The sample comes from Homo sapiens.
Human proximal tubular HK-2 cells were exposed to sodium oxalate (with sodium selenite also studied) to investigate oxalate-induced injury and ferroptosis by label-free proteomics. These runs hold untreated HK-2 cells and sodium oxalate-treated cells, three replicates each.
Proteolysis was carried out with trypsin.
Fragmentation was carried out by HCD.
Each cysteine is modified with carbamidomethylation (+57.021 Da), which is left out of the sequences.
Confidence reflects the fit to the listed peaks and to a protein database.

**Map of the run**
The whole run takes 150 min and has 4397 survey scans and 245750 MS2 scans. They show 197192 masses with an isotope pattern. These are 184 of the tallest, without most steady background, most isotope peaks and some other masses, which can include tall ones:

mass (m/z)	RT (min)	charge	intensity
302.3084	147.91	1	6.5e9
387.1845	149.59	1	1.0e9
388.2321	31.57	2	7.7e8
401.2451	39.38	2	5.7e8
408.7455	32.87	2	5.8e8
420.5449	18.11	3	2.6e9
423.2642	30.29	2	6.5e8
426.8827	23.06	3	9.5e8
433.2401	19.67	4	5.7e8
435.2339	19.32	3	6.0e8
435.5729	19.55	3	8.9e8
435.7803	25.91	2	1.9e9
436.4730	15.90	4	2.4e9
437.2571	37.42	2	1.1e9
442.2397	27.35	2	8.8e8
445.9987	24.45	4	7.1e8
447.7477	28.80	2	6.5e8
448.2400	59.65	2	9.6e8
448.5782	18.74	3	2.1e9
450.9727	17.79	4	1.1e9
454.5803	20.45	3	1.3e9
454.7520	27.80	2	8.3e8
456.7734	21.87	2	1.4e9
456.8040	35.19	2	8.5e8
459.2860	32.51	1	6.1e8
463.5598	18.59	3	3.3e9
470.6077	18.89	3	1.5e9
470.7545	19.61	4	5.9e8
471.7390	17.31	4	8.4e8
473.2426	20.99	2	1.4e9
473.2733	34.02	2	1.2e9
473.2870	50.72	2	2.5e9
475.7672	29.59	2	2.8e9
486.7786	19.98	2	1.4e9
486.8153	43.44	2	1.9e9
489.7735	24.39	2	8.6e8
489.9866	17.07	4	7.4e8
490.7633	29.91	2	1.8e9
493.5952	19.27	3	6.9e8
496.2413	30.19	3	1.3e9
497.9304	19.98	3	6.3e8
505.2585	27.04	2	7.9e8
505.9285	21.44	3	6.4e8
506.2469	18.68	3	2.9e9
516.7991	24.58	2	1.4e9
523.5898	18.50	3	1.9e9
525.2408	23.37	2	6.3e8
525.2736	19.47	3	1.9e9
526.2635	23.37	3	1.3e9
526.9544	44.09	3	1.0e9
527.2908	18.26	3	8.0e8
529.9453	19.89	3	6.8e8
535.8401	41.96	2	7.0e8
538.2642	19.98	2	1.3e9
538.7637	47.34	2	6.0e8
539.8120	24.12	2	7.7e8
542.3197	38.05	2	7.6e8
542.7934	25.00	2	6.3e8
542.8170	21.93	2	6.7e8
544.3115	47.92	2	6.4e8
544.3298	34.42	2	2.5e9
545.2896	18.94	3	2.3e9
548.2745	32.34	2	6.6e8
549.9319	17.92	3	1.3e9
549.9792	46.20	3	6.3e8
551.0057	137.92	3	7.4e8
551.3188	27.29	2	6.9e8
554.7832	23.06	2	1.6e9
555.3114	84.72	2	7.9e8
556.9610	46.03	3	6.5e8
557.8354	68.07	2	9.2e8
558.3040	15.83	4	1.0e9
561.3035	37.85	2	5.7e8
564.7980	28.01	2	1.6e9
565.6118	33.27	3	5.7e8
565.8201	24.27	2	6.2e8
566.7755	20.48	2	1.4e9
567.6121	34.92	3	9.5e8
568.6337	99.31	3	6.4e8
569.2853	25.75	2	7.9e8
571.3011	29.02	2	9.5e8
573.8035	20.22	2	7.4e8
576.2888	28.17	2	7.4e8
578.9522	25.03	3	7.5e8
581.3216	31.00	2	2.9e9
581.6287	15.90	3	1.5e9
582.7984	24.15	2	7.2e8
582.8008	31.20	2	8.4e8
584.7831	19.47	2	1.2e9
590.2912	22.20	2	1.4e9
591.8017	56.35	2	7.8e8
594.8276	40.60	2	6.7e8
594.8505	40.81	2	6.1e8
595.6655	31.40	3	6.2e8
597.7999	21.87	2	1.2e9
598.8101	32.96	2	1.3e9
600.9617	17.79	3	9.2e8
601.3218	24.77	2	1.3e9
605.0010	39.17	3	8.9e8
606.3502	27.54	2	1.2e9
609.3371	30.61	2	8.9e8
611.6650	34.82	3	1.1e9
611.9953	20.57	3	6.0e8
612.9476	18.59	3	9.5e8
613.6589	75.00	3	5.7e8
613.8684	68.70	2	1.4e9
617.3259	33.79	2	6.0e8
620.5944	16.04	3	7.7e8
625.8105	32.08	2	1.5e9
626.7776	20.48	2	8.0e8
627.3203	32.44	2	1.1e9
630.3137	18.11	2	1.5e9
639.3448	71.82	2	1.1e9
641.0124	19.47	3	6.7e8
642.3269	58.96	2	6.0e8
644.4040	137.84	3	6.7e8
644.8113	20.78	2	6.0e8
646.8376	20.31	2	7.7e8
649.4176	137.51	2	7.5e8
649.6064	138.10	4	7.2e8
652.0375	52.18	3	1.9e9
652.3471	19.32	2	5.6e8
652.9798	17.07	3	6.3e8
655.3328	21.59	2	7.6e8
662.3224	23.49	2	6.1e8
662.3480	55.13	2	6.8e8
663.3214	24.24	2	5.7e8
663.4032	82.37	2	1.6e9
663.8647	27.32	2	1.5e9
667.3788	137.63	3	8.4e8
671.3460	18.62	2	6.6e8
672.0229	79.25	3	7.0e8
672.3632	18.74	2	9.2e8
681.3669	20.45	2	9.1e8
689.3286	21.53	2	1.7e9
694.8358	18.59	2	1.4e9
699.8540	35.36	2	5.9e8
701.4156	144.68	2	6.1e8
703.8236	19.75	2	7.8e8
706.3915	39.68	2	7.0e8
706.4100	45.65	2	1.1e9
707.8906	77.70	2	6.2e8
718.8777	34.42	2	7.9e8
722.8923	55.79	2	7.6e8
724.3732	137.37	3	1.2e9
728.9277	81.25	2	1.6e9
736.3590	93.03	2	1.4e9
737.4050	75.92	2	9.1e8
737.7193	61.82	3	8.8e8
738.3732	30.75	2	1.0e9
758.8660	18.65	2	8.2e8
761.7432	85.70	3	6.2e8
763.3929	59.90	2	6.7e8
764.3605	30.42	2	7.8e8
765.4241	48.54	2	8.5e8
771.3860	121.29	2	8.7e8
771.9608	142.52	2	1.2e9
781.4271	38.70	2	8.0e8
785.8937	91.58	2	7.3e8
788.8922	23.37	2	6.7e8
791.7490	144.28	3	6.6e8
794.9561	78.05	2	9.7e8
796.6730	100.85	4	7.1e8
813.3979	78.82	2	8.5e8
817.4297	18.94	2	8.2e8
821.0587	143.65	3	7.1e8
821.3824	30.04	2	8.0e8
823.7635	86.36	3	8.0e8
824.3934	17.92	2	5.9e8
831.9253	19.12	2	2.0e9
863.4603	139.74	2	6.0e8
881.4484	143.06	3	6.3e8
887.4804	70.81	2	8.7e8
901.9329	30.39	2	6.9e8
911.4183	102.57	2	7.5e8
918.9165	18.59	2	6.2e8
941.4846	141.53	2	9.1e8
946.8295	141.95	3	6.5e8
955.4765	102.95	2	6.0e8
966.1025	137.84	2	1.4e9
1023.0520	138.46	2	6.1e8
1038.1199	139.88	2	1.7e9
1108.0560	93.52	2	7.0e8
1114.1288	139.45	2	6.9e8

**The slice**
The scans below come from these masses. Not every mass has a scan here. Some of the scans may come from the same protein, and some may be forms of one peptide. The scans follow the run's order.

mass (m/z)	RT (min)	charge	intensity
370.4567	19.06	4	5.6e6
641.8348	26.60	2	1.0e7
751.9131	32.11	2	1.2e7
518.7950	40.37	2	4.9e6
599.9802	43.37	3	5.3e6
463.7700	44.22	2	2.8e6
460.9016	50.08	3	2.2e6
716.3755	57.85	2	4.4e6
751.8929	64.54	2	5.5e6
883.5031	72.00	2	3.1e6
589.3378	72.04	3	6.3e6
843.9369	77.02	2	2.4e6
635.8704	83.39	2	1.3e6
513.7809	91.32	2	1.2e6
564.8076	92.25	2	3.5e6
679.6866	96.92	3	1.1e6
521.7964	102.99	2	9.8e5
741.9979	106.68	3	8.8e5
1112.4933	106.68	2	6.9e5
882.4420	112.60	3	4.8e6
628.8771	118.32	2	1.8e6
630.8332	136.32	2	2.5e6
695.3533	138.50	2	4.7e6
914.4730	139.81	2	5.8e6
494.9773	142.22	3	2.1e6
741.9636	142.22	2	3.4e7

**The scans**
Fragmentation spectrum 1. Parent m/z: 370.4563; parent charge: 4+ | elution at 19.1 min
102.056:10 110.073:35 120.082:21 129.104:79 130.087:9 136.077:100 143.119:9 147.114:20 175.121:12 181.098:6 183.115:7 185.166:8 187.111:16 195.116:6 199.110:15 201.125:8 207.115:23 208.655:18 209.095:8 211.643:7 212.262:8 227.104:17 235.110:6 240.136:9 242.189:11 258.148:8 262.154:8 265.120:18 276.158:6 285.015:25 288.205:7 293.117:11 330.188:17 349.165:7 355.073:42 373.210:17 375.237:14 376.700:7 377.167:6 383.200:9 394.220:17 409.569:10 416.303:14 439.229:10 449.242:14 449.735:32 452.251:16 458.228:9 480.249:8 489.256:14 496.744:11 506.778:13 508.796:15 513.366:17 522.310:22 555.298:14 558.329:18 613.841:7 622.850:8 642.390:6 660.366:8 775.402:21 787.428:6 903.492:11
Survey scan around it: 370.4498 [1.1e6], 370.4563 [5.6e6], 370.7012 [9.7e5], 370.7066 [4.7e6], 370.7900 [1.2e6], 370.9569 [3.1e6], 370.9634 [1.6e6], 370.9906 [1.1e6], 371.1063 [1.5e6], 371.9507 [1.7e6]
Call: AYEVLKDEDLRK
Assignment confidence: confident
Protein: DnaJ homolog subfamily C member 10 (DNAJC10, Q8IXB1)
Marked peaks: 102.06 Imm-E, 129.10 y1-18, 130.09 y1-17, 136.08 Imm-Y, 147.11 y1, 207.12 a2, 208.66 y3(2+), 235.11 b2, 416.30 y3, 452.25 y7(2+), 508.80 y8(2+), 558.33 y9(2+), 613.84 y10-18(2+), 622.85 y10(2+), 660.37 y5, 775.40 y6, 903.49 y7

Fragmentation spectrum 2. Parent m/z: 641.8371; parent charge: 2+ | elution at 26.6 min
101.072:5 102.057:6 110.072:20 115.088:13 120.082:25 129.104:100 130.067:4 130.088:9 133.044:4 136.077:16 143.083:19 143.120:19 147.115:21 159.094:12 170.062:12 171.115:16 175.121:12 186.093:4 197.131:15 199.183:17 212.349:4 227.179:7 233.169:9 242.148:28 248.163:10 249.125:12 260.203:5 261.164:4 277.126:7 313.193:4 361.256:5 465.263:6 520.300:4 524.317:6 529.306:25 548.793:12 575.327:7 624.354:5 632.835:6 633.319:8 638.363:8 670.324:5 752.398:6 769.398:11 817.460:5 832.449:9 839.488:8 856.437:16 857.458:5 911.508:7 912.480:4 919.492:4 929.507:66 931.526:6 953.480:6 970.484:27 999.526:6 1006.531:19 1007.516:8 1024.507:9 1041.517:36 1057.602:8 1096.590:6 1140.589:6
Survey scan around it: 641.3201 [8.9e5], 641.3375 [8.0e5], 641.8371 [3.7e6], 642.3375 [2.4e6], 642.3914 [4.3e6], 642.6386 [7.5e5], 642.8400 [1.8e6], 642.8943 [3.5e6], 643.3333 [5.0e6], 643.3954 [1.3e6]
Call: AAVANSMNYLTK
Assignment confidence: confident
Protein: UDP-glucose:glycoprotein glucosyltransferase 1 (UGGT1, Q9NYU2)
Marked peaks: 115.09 a2, 129.10 y1-18, 130.09 y1-17, 136.08 Imm-Y, 143.08 b2, 147.12 y1, 242.15 b3, 248.16 y2, 313.19 b4, 361.26 y3, 524.32 y4, 632.84 p-18(2+), 633.32 p-17(2+), 638.36 y5, 769.40 y6, 856.44 y7, 970.48 y8, 1024.51 y9-17, 1041.52 y9, 1140.59 y10

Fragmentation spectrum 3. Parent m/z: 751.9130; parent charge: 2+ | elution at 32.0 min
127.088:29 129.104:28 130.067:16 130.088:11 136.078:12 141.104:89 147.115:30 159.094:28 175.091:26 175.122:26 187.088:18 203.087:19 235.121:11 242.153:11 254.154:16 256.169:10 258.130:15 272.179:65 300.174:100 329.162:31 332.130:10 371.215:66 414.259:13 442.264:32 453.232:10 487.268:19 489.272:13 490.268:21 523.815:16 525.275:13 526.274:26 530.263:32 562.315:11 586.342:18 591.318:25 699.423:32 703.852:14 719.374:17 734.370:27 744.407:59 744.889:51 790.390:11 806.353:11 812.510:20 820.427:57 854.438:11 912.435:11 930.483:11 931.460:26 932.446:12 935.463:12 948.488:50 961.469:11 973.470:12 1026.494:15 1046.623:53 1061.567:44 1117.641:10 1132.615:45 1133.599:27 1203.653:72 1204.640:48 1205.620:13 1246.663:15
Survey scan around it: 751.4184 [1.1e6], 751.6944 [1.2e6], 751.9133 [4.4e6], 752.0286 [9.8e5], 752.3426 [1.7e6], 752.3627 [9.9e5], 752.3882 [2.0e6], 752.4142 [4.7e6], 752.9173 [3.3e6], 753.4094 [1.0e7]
Call: IWAALQTQTSNAAK
Assignment confidence: confident
Protein: UDP-glucose:glycoprotein glucosyltransferase 1 (UGGT1, Q9NYU2)
Marked peaks: 129.10 y1-18, 130.09 y1-17, 147.12 y1, 159.09 Imm-W, 256.17 int AAL, 272.18 a2, 300.17 b2, 329.16 int WAA, 371.22 b3, 490.27 y5, 591.32 y6, 719.37 y7, 820.43 y8, 930.48 y9-18, 931.46 y9-17, 948.49 y9, 1061.57 y10, 1132.62 y11, 1203.65 y12

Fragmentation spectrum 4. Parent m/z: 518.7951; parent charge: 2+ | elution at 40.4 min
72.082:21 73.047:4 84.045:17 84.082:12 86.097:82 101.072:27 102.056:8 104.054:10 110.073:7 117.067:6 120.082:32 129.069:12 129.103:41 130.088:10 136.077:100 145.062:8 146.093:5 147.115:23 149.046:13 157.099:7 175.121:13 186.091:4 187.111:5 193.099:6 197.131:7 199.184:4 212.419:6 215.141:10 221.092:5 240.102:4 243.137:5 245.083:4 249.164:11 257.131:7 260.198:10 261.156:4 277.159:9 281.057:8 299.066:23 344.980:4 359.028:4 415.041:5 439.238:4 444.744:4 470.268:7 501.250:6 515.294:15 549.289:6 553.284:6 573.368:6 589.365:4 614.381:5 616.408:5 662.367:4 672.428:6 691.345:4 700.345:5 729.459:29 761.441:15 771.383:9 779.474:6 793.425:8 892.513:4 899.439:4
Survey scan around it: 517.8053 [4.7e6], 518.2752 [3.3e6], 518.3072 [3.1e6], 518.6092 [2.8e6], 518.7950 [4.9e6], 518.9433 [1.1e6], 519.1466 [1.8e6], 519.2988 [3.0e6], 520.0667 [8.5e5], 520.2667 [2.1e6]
Call: SGYGVELAIK
Assignment confidence: confident
Protein: UDP-glucose:glycoprotein glucosyltransferase 1 (UGGT1, Q9NYU2) (or a close relative)
Marked peaks: 72.08 Imm-V, 84.05 Imm-E-18, 84.08 Imm-K-17, 86.10 Imm-L/I, 102.06 Imm-E, 117.07 a2, 129.10 y1-18, 130.09 y1-17, 136.08 Imm-Y, 145.06 b2, 147.12 y1, 260.20 y2, 573.37 y5, 672.43 y6, 729.46 y7, 892.51 y8

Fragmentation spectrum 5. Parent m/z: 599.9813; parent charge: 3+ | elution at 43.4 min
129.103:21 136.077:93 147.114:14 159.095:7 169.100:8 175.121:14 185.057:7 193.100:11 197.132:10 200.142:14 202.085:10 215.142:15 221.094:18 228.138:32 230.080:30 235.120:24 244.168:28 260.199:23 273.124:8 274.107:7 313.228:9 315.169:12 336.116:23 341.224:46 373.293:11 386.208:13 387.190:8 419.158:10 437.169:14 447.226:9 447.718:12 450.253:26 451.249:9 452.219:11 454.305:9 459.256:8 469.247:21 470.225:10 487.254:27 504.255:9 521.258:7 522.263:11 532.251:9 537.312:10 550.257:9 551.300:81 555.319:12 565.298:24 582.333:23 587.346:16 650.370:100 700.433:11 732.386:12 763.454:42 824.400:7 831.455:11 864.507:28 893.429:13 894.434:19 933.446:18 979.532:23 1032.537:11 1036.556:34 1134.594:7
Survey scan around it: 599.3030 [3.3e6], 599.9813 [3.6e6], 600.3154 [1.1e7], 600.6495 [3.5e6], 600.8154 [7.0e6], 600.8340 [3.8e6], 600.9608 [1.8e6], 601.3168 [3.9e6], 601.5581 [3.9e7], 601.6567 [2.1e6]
Call: DNVPHTPSSYIETLPK
Assignment confidence: leaning
Protein: Nucleosome assembly protein 1-like 4 (NAP1L4, Q99733), if the peptide is right
Marked peaks: 129.10 y1-18, 136.08 Imm-Y, 147.11 y1, 202.09 a2, 230.08 b2, 244.17 y2, 587.35 y5, 700.43 y6

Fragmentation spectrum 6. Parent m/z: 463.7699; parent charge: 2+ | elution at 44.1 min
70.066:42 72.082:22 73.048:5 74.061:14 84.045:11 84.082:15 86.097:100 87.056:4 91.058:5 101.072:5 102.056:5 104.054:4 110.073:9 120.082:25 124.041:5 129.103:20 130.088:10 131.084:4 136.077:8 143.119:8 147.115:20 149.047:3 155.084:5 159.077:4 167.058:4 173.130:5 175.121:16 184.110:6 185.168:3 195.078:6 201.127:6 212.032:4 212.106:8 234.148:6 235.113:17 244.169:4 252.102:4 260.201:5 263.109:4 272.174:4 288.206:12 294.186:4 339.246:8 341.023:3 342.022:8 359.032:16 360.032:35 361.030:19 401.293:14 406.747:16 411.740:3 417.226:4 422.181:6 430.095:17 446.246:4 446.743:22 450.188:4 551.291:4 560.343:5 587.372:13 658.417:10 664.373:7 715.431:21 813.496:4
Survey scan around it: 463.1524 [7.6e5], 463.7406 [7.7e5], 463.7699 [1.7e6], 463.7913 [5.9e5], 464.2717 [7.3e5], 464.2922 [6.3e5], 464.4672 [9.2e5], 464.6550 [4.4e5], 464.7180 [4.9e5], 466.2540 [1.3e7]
Call: NPGAWILR
Assignment confidence: confident
Protein: UDP-glucose:glycoprotein glucosyltransferase 1 (UGGT1, Q9NYU2) (or a close relative)
Marked peaks: 70.07 Imm-P, 86.10 Imm-L/I, 87.06 a1, 175.12 y1, 184.11 a2, 195.08 b2-17, 212.11 b2, 252.10 b3-17, 288.21 y2, 294.19 y4(2+), 401.29 y3, 406.75 y7(2+), 587.37 y4, 658.42 y5, 715.43 y6

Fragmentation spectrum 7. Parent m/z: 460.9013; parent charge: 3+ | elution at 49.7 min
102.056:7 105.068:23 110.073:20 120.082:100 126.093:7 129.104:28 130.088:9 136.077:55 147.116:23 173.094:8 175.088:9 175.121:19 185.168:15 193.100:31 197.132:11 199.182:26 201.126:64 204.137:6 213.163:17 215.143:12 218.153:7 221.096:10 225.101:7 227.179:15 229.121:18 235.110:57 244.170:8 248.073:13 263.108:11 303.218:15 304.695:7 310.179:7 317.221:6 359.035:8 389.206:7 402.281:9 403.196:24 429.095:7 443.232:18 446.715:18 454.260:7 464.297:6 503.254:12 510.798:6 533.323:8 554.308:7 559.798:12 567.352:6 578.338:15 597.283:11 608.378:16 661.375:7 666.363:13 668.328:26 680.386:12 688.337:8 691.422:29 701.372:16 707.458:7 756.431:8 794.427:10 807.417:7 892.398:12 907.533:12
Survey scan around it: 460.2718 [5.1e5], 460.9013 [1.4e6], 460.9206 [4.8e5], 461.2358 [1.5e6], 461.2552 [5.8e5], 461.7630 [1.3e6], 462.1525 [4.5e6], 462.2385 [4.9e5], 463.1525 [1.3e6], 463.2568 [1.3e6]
Call: DFILSHAVYCR
Assignment confidence: confident
Protein: UDP-glucose:glycoprotein glucosyltransferase 1 (UGGT1, Q9NYU2)
Marked peaks: 110.07 Imm-H, 120.08 Imm-F, 136.08 Imm-Y, 175.12 y1, 235.11 a2, 263.11 b2, 403.20 y6(2+), 446.72 y7(2+), 503.25 y8(2+), 559.80 y9(2+), 597.28 y4, 668.33 y5, 892.40 y7

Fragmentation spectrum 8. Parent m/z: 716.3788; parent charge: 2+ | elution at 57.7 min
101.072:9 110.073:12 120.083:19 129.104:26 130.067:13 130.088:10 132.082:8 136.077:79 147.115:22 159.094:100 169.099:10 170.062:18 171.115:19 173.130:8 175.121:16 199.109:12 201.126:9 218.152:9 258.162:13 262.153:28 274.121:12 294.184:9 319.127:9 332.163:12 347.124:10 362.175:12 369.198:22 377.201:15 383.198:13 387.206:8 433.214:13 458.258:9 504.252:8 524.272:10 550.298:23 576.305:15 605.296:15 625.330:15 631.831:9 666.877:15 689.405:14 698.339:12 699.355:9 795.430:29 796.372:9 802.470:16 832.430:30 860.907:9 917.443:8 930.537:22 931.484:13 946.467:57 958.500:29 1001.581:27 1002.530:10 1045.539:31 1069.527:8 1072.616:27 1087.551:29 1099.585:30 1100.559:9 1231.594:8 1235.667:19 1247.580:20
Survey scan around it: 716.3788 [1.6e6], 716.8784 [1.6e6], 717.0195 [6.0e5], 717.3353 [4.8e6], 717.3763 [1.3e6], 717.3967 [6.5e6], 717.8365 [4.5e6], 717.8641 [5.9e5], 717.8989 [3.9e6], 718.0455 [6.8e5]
Call: ISWVNNLEVDSR
Assignment confidence: confident
Protein: UDP-glucose:glycoprotein glucosyltransferase 1 (UGGT1, Q9NYU2)
Marked peaks: 159.09 Imm-W, 173.13 a2, 175.12 y1, 201.13 b2, 262.15 y2, 369.20 b3-18, 387.21 b3, 605.30 y5, 832.43 y7, 946.47 y8, 1045.54 y9

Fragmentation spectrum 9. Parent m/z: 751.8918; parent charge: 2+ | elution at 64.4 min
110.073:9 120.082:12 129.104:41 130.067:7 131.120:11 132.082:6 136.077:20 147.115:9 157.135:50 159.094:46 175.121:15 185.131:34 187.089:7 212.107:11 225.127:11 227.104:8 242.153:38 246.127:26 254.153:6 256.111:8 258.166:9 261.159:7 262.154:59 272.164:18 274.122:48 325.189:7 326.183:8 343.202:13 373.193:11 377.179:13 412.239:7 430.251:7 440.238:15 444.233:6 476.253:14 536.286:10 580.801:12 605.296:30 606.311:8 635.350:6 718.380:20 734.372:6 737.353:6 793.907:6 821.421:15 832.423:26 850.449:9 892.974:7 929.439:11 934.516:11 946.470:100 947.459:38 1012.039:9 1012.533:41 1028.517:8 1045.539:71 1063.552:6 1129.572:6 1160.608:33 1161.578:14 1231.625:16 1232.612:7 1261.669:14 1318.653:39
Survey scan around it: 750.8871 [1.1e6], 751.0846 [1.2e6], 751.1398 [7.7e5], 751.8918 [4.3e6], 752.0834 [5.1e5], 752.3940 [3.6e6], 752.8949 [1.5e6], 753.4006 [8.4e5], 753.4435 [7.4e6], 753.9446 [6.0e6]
Against scan 8, the neutral mass is about 71.03 Da heavier. Shared peaks include scan 8's y1, y2, y5, y7, y8 and y9.
Call: AISWVNNLEVDSR
Assignment confidence: confident
Protein: UDP-glucose:glycoprotein glucosyltransferase 1 (UGGT1, Q9NYU2)
Marked peaks: 157.14 a2, 159.09 Imm-W, 175.12 y1, 185.13 b2, 246.13 int SW-28, 254.15 b3-18, 256.11 int SW-18, 262.15 y2, 272.16 b3, 274.12 int SW, 373.19 int SWV, 377.18 y3, 440.24 b4-18, 476.25 y4, 605.30 y5, 718.38 y6, 832.42 y7, 929.44 y8-17, 946.47 y8, 1028.52 y9-17, 1045.54 y9, 1231.63 y10, 1318.65 y11

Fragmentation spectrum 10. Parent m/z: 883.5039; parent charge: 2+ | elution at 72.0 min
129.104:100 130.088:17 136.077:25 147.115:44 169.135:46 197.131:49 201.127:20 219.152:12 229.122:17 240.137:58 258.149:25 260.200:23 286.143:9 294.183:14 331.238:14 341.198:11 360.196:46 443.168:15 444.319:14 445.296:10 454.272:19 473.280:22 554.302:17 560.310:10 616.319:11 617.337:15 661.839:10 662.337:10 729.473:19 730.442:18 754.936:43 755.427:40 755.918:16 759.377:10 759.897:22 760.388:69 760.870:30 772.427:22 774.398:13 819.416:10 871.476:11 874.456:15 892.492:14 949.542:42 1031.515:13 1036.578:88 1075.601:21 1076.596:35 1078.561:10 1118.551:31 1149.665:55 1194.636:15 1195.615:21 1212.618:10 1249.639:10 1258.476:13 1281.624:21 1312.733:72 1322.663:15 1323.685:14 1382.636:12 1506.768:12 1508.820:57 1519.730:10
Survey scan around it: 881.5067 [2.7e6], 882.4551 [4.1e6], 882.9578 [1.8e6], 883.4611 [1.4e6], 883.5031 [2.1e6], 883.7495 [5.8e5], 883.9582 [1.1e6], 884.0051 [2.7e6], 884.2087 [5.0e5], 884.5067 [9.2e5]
Call: KEPVYLSGYGVELAIK
Assignment confidence: confident
Protein: UDP-glucose:glycoprotein glucosyltransferase 1 (UGGT1, Q9NYU2)
Marked peaks: 129.10 y1-18, 130.09 y1-17, 136.08 Imm-Y, 147.12 y1, 169.14 int PV-28, 197.13 int PV, 201.13 int LS, 229.12 int VE, 240.14 b2-18, 258.15 b2, 260.20 y2, 286.14 int GVE, 331.24 y3, 360.20 int PVY, 444.32 y4, 454.27 b4, 473.28 int PVYL, 560.31 int PVYLS, 617.34 b5, 661.84 b12(2+), 662.34 b12(2+) isotope, 754.94 y14(2+), 874.46 b8, 949.54 y9, 1036.58 y10, 1149.67 y11, 1312.73 y12, 1322.66 b12, 1506.77 b14, 1508.82 y14

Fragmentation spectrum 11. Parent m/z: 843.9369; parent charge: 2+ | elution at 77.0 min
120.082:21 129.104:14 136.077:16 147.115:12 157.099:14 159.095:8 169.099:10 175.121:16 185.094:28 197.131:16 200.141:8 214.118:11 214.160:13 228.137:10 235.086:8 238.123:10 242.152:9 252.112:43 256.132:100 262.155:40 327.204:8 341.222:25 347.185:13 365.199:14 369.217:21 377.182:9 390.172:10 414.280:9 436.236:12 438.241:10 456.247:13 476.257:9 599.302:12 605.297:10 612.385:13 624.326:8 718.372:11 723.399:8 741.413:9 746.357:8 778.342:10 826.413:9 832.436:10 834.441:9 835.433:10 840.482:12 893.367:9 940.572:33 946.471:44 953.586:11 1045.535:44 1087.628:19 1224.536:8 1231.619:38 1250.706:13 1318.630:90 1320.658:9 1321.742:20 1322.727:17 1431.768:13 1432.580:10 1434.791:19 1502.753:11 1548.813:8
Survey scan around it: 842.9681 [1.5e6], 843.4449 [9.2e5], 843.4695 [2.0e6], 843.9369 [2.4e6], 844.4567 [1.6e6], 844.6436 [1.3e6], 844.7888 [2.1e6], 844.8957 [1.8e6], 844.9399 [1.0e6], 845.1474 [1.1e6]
Relative to scan 9, this peptide measures about 184.09 Da heavier. Recurring here: scan 9's y4, y5, y6, y7, y8, y9, y10 and y11. Shifted by that mass: scan 9's b2 to 369.22 (b4 here), b3 to 456.25 (b5 here).
Call: SPAISWVNNLEVDSR
Assignment confidence: confident
Protein: UDP-glucose:glycoprotein glucosyltransferase 1 (UGGT1, Q9NYU2)
Marked peaks: 157.10 a2, 159.10 Imm-W, 169.10 int PA, 175.12 y1, 185.09 b2, 228.14 a3, 238.12 b3-18, 256.13 b3, 262.16 y2, 341.22 a4, 369.22 b4, 377.18 y3, 438.24 b5-18, 456.25 b5, 476.26 y4, 605.30 y5, 624.33 b6-18, 718.37 y6, 723.40 b7-18, 741.41 b7, 832.44 y7, 835.43 p-17(2+), 946.47 y8, 1045.54 y9, 1231.62 y10, 1318.63 y11, 1502.75 y13

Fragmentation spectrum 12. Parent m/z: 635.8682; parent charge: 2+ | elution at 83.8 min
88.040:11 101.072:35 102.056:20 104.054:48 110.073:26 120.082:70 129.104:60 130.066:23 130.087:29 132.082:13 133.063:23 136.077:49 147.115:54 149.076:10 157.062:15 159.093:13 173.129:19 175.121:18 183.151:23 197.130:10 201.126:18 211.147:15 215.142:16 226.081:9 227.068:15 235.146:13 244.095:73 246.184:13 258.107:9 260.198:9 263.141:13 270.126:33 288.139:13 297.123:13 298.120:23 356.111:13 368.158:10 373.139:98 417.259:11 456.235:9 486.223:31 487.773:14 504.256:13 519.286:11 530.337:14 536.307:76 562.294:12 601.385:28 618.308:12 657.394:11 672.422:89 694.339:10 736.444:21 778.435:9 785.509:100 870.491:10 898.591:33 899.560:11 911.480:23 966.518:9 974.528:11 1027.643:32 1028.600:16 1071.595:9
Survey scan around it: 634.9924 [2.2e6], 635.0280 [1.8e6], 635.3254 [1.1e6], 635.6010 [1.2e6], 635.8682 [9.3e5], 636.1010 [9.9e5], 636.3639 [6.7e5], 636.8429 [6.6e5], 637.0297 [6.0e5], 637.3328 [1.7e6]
Call: DQEIKQLQIR
Assignment confidence: confident
Protein: UDP-glucose:glycoprotein glucosyltransferase 1 (UGGT1, Q9NYU2)
Marked peaks: 88.04 a1, 101.07 Imm-Q, 102.06 Imm-E, 175.12 y1, 226.08 b2-18, 227.07 b2-17, 244.10 b2, 356.11 b3-17, 373.14 b3, 486.22 b4, 785.51 y6, 898.59 y7, 1027.64 y8

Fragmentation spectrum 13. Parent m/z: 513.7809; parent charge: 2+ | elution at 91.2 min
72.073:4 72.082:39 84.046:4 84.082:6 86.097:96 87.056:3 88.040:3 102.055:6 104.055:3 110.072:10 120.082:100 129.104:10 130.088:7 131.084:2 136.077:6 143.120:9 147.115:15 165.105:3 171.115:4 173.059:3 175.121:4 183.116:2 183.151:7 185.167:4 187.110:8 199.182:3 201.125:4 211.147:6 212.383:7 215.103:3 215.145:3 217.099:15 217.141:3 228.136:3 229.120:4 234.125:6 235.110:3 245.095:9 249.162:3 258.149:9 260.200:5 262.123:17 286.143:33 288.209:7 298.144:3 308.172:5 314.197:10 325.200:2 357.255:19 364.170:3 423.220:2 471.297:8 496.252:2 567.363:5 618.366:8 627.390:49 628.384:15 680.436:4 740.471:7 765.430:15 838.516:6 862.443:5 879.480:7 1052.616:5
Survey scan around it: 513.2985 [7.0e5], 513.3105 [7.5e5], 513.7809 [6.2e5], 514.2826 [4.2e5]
Call: FNFFNPLK
Assignment confidence: confident
Protein: Nucleosome assembly protein 1-like 4 (NAP1L4, Q99733)
Marked peaks: 84.08 Imm-K-17, 86.10 Imm-L/I, 87.06 Imm-N, 120.08 Imm-F, 129.10 y1-18, 130.09 y1-17, 147.12 y1, 183.15 int PL-28, 211.15 int PL, 234.13 a2, 245.10 b2-17, 260.20 y2, 262.12 b2, 357.26 y3, 471.30 y4, 618.37 y5, 765.43 y6, 862.44 y7-17, 879.48 y7

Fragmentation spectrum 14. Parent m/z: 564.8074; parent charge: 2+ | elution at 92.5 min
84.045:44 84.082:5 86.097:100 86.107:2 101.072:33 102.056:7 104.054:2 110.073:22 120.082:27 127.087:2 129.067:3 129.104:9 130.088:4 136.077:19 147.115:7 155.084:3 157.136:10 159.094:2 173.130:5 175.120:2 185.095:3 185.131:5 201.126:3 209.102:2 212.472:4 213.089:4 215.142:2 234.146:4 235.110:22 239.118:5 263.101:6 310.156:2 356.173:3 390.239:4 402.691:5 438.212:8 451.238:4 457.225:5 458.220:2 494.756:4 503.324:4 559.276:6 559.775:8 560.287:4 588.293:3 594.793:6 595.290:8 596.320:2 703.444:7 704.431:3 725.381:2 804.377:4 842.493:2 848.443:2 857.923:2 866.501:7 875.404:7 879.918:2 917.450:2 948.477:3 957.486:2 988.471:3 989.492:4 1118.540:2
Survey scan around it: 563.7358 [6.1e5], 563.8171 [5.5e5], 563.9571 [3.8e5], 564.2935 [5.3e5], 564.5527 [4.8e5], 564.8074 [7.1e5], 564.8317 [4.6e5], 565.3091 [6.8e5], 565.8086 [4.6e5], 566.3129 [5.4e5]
Call: DFYSLLGVSK
Assignment confidence: leaning
Protein: DnaJ homolog subfamily C member 10 (DNAJC10, Q8IXB1), if the peptide is right
Marked peaks: 84.08 Imm-K-17, 86.10 Imm-L/I, 120.08 Imm-F, 129.10 y1-18, 130.09 y1-17, 136.08 Imm-Y, 147.12 y1, 173.13 int SL-28, 201.13 int SL, 234.15 y2, 235.11 a2, 263.10 b2, 390.24 y4, 503.32 y5, 703.44 y7, 866.50 y8

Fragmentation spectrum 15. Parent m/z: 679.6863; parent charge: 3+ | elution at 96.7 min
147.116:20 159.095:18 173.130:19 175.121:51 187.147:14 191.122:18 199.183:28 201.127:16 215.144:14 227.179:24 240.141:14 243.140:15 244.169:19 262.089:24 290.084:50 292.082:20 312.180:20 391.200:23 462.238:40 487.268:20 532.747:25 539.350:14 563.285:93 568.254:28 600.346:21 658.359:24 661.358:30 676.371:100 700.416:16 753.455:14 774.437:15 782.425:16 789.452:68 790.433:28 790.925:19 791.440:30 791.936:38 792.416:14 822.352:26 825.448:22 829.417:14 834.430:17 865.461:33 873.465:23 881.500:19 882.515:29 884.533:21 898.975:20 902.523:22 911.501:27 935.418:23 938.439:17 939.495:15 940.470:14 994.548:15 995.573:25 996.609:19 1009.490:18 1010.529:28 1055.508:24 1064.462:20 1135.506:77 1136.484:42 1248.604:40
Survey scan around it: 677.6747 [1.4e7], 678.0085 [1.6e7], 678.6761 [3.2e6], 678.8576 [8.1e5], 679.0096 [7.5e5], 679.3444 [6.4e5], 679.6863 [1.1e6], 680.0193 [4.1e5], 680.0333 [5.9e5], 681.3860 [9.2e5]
Call: KTCESDTLEALLLTASER
Assignment confidence: confident
Protein: UDP-glucose:glycoprotein glucosyltransferase 1 (UGGT1, Q9NYU2)
Marked peaks: 175.12 y1, 391.20 y3, 462.24 y4, 532.75 b9(2+), 563.29 y5, 568.25 b10(2+), 658.36 y6-18, 676.37 y6, 789.45 y7, 822.35 b7, 884.53 y8-18, 902.52 y8, 935.42 b8, 1064.46 b9, 1135.51 b10, 1248.60 b11

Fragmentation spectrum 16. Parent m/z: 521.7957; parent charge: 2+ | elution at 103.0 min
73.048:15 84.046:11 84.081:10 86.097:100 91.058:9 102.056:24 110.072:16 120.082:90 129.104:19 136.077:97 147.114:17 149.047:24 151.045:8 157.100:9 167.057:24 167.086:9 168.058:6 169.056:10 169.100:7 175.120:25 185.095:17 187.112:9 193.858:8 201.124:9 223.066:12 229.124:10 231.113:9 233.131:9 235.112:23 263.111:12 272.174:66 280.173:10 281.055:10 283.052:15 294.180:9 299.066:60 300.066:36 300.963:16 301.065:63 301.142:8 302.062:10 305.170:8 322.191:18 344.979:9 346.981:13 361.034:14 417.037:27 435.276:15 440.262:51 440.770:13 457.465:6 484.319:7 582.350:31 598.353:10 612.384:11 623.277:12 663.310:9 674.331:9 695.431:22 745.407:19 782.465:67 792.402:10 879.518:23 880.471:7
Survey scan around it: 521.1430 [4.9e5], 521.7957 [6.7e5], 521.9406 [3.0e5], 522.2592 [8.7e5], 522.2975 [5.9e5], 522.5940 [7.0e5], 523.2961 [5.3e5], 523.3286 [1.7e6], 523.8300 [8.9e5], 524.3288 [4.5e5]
Call: YPSLFIFR
Assignment confidence: confident
Protein: DnaJ homolog subfamily C member 10 (DNAJC10, Q8IXB1)
Marked peaks: 86.10 Imm-L/I, 120.08 Imm-F, 136.08 Imm-Y, 157.10 int PS-28, 175.12 y1, 185.10 int PS, 201.12 int SL, 233.13 a2, 322.19 y2, 435.28 y3, 440.26 y7(2+), 582.35 y4, 695.43 y5, 782.47 y6, 879.52 y7

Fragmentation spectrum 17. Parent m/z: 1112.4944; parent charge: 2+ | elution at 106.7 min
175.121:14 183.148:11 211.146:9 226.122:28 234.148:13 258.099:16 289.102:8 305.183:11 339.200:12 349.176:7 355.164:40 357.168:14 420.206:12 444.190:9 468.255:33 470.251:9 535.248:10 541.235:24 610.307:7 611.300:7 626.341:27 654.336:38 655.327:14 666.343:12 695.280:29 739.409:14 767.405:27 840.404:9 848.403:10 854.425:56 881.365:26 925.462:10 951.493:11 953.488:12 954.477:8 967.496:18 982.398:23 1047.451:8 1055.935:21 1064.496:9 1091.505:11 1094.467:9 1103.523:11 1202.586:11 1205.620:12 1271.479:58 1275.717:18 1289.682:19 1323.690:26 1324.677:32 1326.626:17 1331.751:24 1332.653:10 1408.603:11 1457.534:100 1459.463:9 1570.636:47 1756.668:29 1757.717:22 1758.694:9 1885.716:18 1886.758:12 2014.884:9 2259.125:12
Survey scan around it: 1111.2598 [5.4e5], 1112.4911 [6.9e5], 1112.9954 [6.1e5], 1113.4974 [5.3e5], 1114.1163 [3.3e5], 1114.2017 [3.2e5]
Call: LPQEWLWCETWCDDASK
Assignment confidence: confident
Protein: UDP-glucose:glycoprotein glucosyltransferase 1 (UGGT1, Q9NYU2)
Marked peaks: 183.15 a2, 211.15 b2, 234.15 y2, 305.18 y3, 339.20 b3, 355.16 int PQE, 420.21 y4, 444.19 int QEW, 654.34 b5, 695.28 y6, 767.41 b6, 840.40 int PQEWLW, 953.49 b7, 982.40 y8, 1055.94 y16(2+), 1271.48 y10, 1457.53 y11, 1570.64 y12, 1885.72 y14

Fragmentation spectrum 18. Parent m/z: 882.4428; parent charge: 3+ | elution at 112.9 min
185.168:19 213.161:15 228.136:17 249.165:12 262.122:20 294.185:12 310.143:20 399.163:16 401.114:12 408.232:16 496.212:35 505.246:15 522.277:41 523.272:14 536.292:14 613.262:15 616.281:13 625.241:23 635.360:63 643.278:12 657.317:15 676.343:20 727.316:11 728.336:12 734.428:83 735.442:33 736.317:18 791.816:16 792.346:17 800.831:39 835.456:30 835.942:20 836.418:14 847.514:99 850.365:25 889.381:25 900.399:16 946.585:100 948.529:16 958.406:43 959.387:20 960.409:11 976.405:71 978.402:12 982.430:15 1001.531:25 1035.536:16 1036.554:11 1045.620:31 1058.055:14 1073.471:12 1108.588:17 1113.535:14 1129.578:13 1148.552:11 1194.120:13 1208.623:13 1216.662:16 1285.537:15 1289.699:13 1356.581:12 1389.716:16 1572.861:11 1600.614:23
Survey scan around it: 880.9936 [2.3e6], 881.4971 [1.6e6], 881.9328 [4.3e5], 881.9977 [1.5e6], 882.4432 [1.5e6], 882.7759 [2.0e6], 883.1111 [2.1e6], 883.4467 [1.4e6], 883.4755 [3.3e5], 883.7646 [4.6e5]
Call: IYSHDGTDSPPDADEVVIVLNNFK
Assignment confidence: confident
Protein: UDP-glucose:glycoprotein glucosyltransferase 1 (UGGT1, Q9NYU2)
Marked peaks: 185.17 int VI-28, 213.16 int VI, 228.14 int LN, 249.17 a2, 262.12 int NF, 294.19 y2, 310.14 int PPD, 408.23 y3, 496.21 int PPDAD, 505.25 y4-17, 522.28 y4, 616.28 b5, 635.36 y5, 643.28 b12(2+), 727.32 b14-18(2+), 734.43 y6, 736.32 b14(2+), 791.82 b15-18(2+), 800.83 b15(2+), 835.46 y15(2+), 847.51 y7, 850.37 b16(2+), 889.38 b8, 946.59 y8, 958.41 b9-18, 976.41 b9, 1073.47 b10, 1285.54 b12, 1289.70 y11, 1356.58 b13, 1572.86 y14

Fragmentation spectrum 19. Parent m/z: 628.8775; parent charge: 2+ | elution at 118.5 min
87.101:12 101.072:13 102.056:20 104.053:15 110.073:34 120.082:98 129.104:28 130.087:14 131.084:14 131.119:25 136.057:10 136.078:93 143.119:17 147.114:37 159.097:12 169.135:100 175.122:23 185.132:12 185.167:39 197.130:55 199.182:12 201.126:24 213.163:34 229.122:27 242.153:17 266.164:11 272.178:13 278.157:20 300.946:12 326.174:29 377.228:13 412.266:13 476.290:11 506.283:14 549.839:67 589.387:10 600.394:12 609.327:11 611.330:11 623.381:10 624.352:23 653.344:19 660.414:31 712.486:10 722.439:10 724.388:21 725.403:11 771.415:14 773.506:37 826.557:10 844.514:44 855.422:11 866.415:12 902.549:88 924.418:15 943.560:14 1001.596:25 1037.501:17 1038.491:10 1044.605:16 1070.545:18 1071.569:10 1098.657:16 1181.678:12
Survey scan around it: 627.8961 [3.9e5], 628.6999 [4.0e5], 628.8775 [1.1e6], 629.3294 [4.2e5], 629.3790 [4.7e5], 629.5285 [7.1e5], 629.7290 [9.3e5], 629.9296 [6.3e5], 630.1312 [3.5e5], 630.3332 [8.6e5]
Call: ASPVELALVVMK
Assignment confidence: confident
Protein: UDP-glucose:glycoprotein glucosyltransferase 1 (UGGT1, Q9NYU2)
Marked peaks: 102.06 Imm-E, 104.05 Imm-M, 129.10 y1-18, 130.09 y1-17, 131.08 a2, 147.11 y1, 278.16 y2, 326.17 int PVE, 377.23 y3, 476.29 y4, 549.84 y10(2+), 589.39 y5, 623.38 int PVELAL, 660.41 y6, 773.51 y7, 902.55 y8, 1001.60 y9, 1098.66 y10

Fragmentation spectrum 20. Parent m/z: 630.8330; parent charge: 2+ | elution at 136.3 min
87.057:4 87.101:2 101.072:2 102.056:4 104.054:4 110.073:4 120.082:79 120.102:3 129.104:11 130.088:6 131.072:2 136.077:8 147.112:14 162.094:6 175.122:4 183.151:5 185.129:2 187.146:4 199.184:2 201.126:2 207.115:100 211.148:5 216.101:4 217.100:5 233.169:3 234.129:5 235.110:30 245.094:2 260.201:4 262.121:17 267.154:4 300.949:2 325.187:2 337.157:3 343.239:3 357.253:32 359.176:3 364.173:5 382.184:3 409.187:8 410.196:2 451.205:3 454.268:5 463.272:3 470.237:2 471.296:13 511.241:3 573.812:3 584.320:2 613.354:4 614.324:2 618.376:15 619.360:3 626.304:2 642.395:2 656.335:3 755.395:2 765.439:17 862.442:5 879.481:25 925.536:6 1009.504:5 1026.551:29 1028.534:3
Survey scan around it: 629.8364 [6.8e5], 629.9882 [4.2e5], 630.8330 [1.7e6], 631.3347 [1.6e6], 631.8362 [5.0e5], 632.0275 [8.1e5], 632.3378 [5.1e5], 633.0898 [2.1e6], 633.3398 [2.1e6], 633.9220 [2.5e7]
Relative to scan 13, this peptide measures about 234.10 Da heavier. Recurring here: that scan's y1, y2, y3, y4, y6 and y7.
Call: SFFNFFNPLK
Assignment confidence: confident
Protein: Nucleosome assembly protein 1-like 4 (NAP1L4, Q99733)
Marked peaks: 87.06 Imm-N, 120.08 Imm-F, 129.10 y1-18, 130.09 y1-17, 147.11 y1, 183.15 int PL-28, 207.12 a2, 211.15 int PL, 217.10 b2-18, 235.11 b2, 260.20 y2, 262.12 int FN, 357.25 y3, 359.18 int FNP, 364.17 b3-18, 382.18 b3, 454.27 y4-17, 471.30 y4, 765.44 y6, 879.48 y7, 1026.55 y8

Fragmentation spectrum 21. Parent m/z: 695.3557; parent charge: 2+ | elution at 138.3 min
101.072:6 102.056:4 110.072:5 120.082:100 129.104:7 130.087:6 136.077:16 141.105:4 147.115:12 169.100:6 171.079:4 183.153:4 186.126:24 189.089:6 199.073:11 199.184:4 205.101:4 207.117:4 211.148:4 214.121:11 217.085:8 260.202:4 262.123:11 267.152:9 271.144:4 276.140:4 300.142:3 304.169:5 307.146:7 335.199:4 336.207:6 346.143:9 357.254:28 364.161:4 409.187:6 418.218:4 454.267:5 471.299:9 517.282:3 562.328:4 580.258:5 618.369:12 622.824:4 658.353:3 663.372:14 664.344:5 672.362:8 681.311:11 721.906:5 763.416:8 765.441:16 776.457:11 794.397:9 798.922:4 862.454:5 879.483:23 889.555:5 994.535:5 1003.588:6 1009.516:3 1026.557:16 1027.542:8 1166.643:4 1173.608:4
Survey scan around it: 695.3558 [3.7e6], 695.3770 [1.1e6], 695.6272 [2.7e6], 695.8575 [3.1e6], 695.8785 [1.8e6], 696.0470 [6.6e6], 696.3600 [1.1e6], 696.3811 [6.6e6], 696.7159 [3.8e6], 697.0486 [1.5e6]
Relative to scan 20, this peptide measures about 129.05 Da heavier. The peaks in common include that scan's y1, y2, y3, y4, y6, y7 and y8.
Call: ESFFNFFNPLK
Assignment confidence: confident
Protein: Nucleosome assembly protein 1-like 4 (NAP1L4, Q99733)
Marked peaks: 102.06 a1, 120.08 Imm-F, 129.10 y1-18, 130.09 y1-17, 147.12 y1, 183.15 int PL-28, 189.09 a2, 199.07 b2-18, 211.15 int PL, 217.09 b2, 260.20 y2, 262.12 int FN, 346.14 b3-18, 357.25 y3, 454.27 y4-17, 471.30 y4, 618.37 y5, 765.44 y6, 862.45 y7-17, 879.48 y7, 1026.56 y8

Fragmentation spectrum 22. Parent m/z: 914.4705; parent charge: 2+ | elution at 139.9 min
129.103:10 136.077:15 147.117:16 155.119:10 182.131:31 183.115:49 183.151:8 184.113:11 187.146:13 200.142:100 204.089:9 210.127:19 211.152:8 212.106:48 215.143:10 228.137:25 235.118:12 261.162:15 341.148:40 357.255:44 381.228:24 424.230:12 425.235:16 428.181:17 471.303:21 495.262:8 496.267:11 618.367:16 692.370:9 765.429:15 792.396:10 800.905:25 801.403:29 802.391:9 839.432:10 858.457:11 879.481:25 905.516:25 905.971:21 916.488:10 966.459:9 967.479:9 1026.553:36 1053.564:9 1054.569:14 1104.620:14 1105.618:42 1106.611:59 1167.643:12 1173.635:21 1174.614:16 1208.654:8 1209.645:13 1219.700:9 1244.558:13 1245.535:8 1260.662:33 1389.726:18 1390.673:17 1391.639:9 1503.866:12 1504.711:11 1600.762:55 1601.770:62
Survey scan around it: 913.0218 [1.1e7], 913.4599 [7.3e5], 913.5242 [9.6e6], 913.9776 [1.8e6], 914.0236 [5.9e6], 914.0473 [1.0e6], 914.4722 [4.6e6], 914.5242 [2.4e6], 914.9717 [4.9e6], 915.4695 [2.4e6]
Relative to scan 21, the neutral mass is about 438.23 Da heavier. Shared peaks include scan 21's y1, y3, y4, y5, y6, y7 and y8.
Call: QVPNESFFNFFNPLK
Assignment confidence: confident
Protein: Nucleosome assembly protein 1-like 4 (NAP1L4, Q99733)
Marked peaks: 129.10 y1-18, 147.12 y1, 200.14 a2, 210.13 b2-18, 228.14 b2, 341.15 int PNE, 357.26 y3, 428.18 int PNES, 471.30 y4, 618.37 y5, 765.43 y6, 792.40 y13-17(2+), 800.91 y13(2+), 801.40 y13(2+) isotope, 802.39 b7, 879.48 y7, 905.97 p-17(2+), 1026.55 y8, 1173.64 y9, 1260.66 y10, 1389.73 y11, 1600.76 y13, 1601.77 y13 isotope

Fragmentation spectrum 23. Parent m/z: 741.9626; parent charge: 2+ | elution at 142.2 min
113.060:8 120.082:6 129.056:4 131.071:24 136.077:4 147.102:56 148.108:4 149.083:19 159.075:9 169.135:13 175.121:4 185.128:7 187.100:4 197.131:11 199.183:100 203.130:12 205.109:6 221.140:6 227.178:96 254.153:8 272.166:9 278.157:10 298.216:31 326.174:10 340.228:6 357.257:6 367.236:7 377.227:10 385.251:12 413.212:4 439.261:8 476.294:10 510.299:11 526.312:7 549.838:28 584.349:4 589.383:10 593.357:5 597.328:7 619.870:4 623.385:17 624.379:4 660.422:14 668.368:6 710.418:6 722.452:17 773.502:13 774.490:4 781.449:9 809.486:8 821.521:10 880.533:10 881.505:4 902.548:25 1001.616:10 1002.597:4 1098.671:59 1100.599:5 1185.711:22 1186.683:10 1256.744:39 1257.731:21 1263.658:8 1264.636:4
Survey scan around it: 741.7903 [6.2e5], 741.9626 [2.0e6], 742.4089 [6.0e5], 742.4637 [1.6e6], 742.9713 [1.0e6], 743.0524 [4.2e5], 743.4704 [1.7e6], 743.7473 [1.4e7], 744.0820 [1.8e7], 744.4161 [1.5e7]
Compared with scan 19, the neutral mass is about 226.17 Da heavier. Recurring here: that scan's y4, y5, y6, y7, y8, y9, y10 and y10(2+).
Call: ILASPVELALVVMK
Assignment confidence: confident
Protein: UDP-glucose:glycoprotein glucosyltransferase 1 (UGGT1, Q9NYU2)
Marked peaks: 169.14 int PV-28, 197.13 int PV, 199.18 a2, 227.18 b2, 254.15 int LAS-18, 272.17 int LAS, 278.16 y2, 298.22 b3, 326.17 int PVE, 357.26 a4, 367.24 b4-18, 377.23 y3, 385.25 b4, 413.21 int SPVE, 439.26 int PVEL, 476.29 y4, 510.30 int PVELA, 549.84 y10(2+), 584.35 y11-18(2+), 589.38 y5, 593.36 y11(2+), 619.87 y12-18(2+), 623.39 int PVELAL, 660.42 y6, 710.42 b7, 773.50 y7, 902.55 y8, 1001.62 y9, 1098.67 y10, 1185.71 y11, 1256.74 y12

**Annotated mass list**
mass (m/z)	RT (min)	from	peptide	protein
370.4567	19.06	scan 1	AYEVLKDEDLRK	DNAJC10
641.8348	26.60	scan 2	AAVANSMNYLTK	UGGT1
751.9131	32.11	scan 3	IWAALQTQTSNAAK	UGGT1
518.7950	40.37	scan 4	SGYGVELAIK	UGGT1 (or a close relative)
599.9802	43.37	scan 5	DNVPHTPSSYIETLPK (uncertain)	NAP1L4, if the peptide is right
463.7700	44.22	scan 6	NPGAWILR	UGGT1 (or a close relative)
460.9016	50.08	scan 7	DFILSHAVYCR	UGGT1
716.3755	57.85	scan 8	ISWVNNLEVDSR	UGGT1
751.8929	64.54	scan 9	AISWVNNLEVDSR	UGGT1
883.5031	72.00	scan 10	KEPVYLSGYGVELAIK	UGGT1
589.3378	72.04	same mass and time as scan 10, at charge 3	KEPVYLSGYGVELAIK	UGGT1
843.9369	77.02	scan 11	SPAISWVNNLEVDSR	UGGT1
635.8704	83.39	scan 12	DQEIKQLQIR	UGGT1
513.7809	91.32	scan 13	FNFFNPLK	NAP1L4
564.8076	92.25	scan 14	DFYSLLGVSK (uncertain)	DNAJC10, if the peptide is right
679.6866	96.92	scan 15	KTCESDTLEALLLTASER	UGGT1
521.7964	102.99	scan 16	YPSLFIFR	DNAJC10
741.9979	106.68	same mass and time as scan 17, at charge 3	LPQEWLWCETWCDDASK	UGGT1
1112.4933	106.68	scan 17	LPQEWLWCETWCDDASK	UGGT1
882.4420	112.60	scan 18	IYSHDGTDSPPDADEVVIVLNNFK	UGGT1
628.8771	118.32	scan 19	ASPVELALVVMK	UGGT1
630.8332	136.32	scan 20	SFFNFFNPLK	NAP1L4
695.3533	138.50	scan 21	ESFFNFFNPLK	NAP1L4
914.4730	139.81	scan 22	QVPNESFFNFFNPLK	NAP1L4
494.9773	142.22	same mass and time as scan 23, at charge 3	ILASPVELALVVMK	UGGT1
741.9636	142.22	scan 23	ILASPVELALVVMK	UGGT1

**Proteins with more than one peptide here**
- Scans 1 and 16: 2 peptides of DnaJ homolog subfamily C member 10 (DNAJC10, Q8IXB1). These scans cover residues 83-94 and 201-208 of its 793 residues. Scan 14 may belong here too.
- Scans 2, 3, 4, 6, 7, 8, 9, 10, 11, 12, 15, 17, 18, 19 and 23: 15 peptides of UDP-glucose:glycoprotein glucosyltransferase 1 (UGGT1, Q9NYU2). These scans cover residues 157-174, 236-251, 334-347, 455-469, 733-744, 814-827, 871-881, 1159-1166, 1178-1201, 1468-1484 and 1517-1526 of its 1555 residues. 2 of the peptides could also come from a close relative.
- Scans 13, 20, 21 and 22: 4 peptides of Nucleosome assembly protein 1-like 4 (NAP1L4, Q99733). These scans cover residues 283-297 of its 375 residues. Scan 5 may belong here too.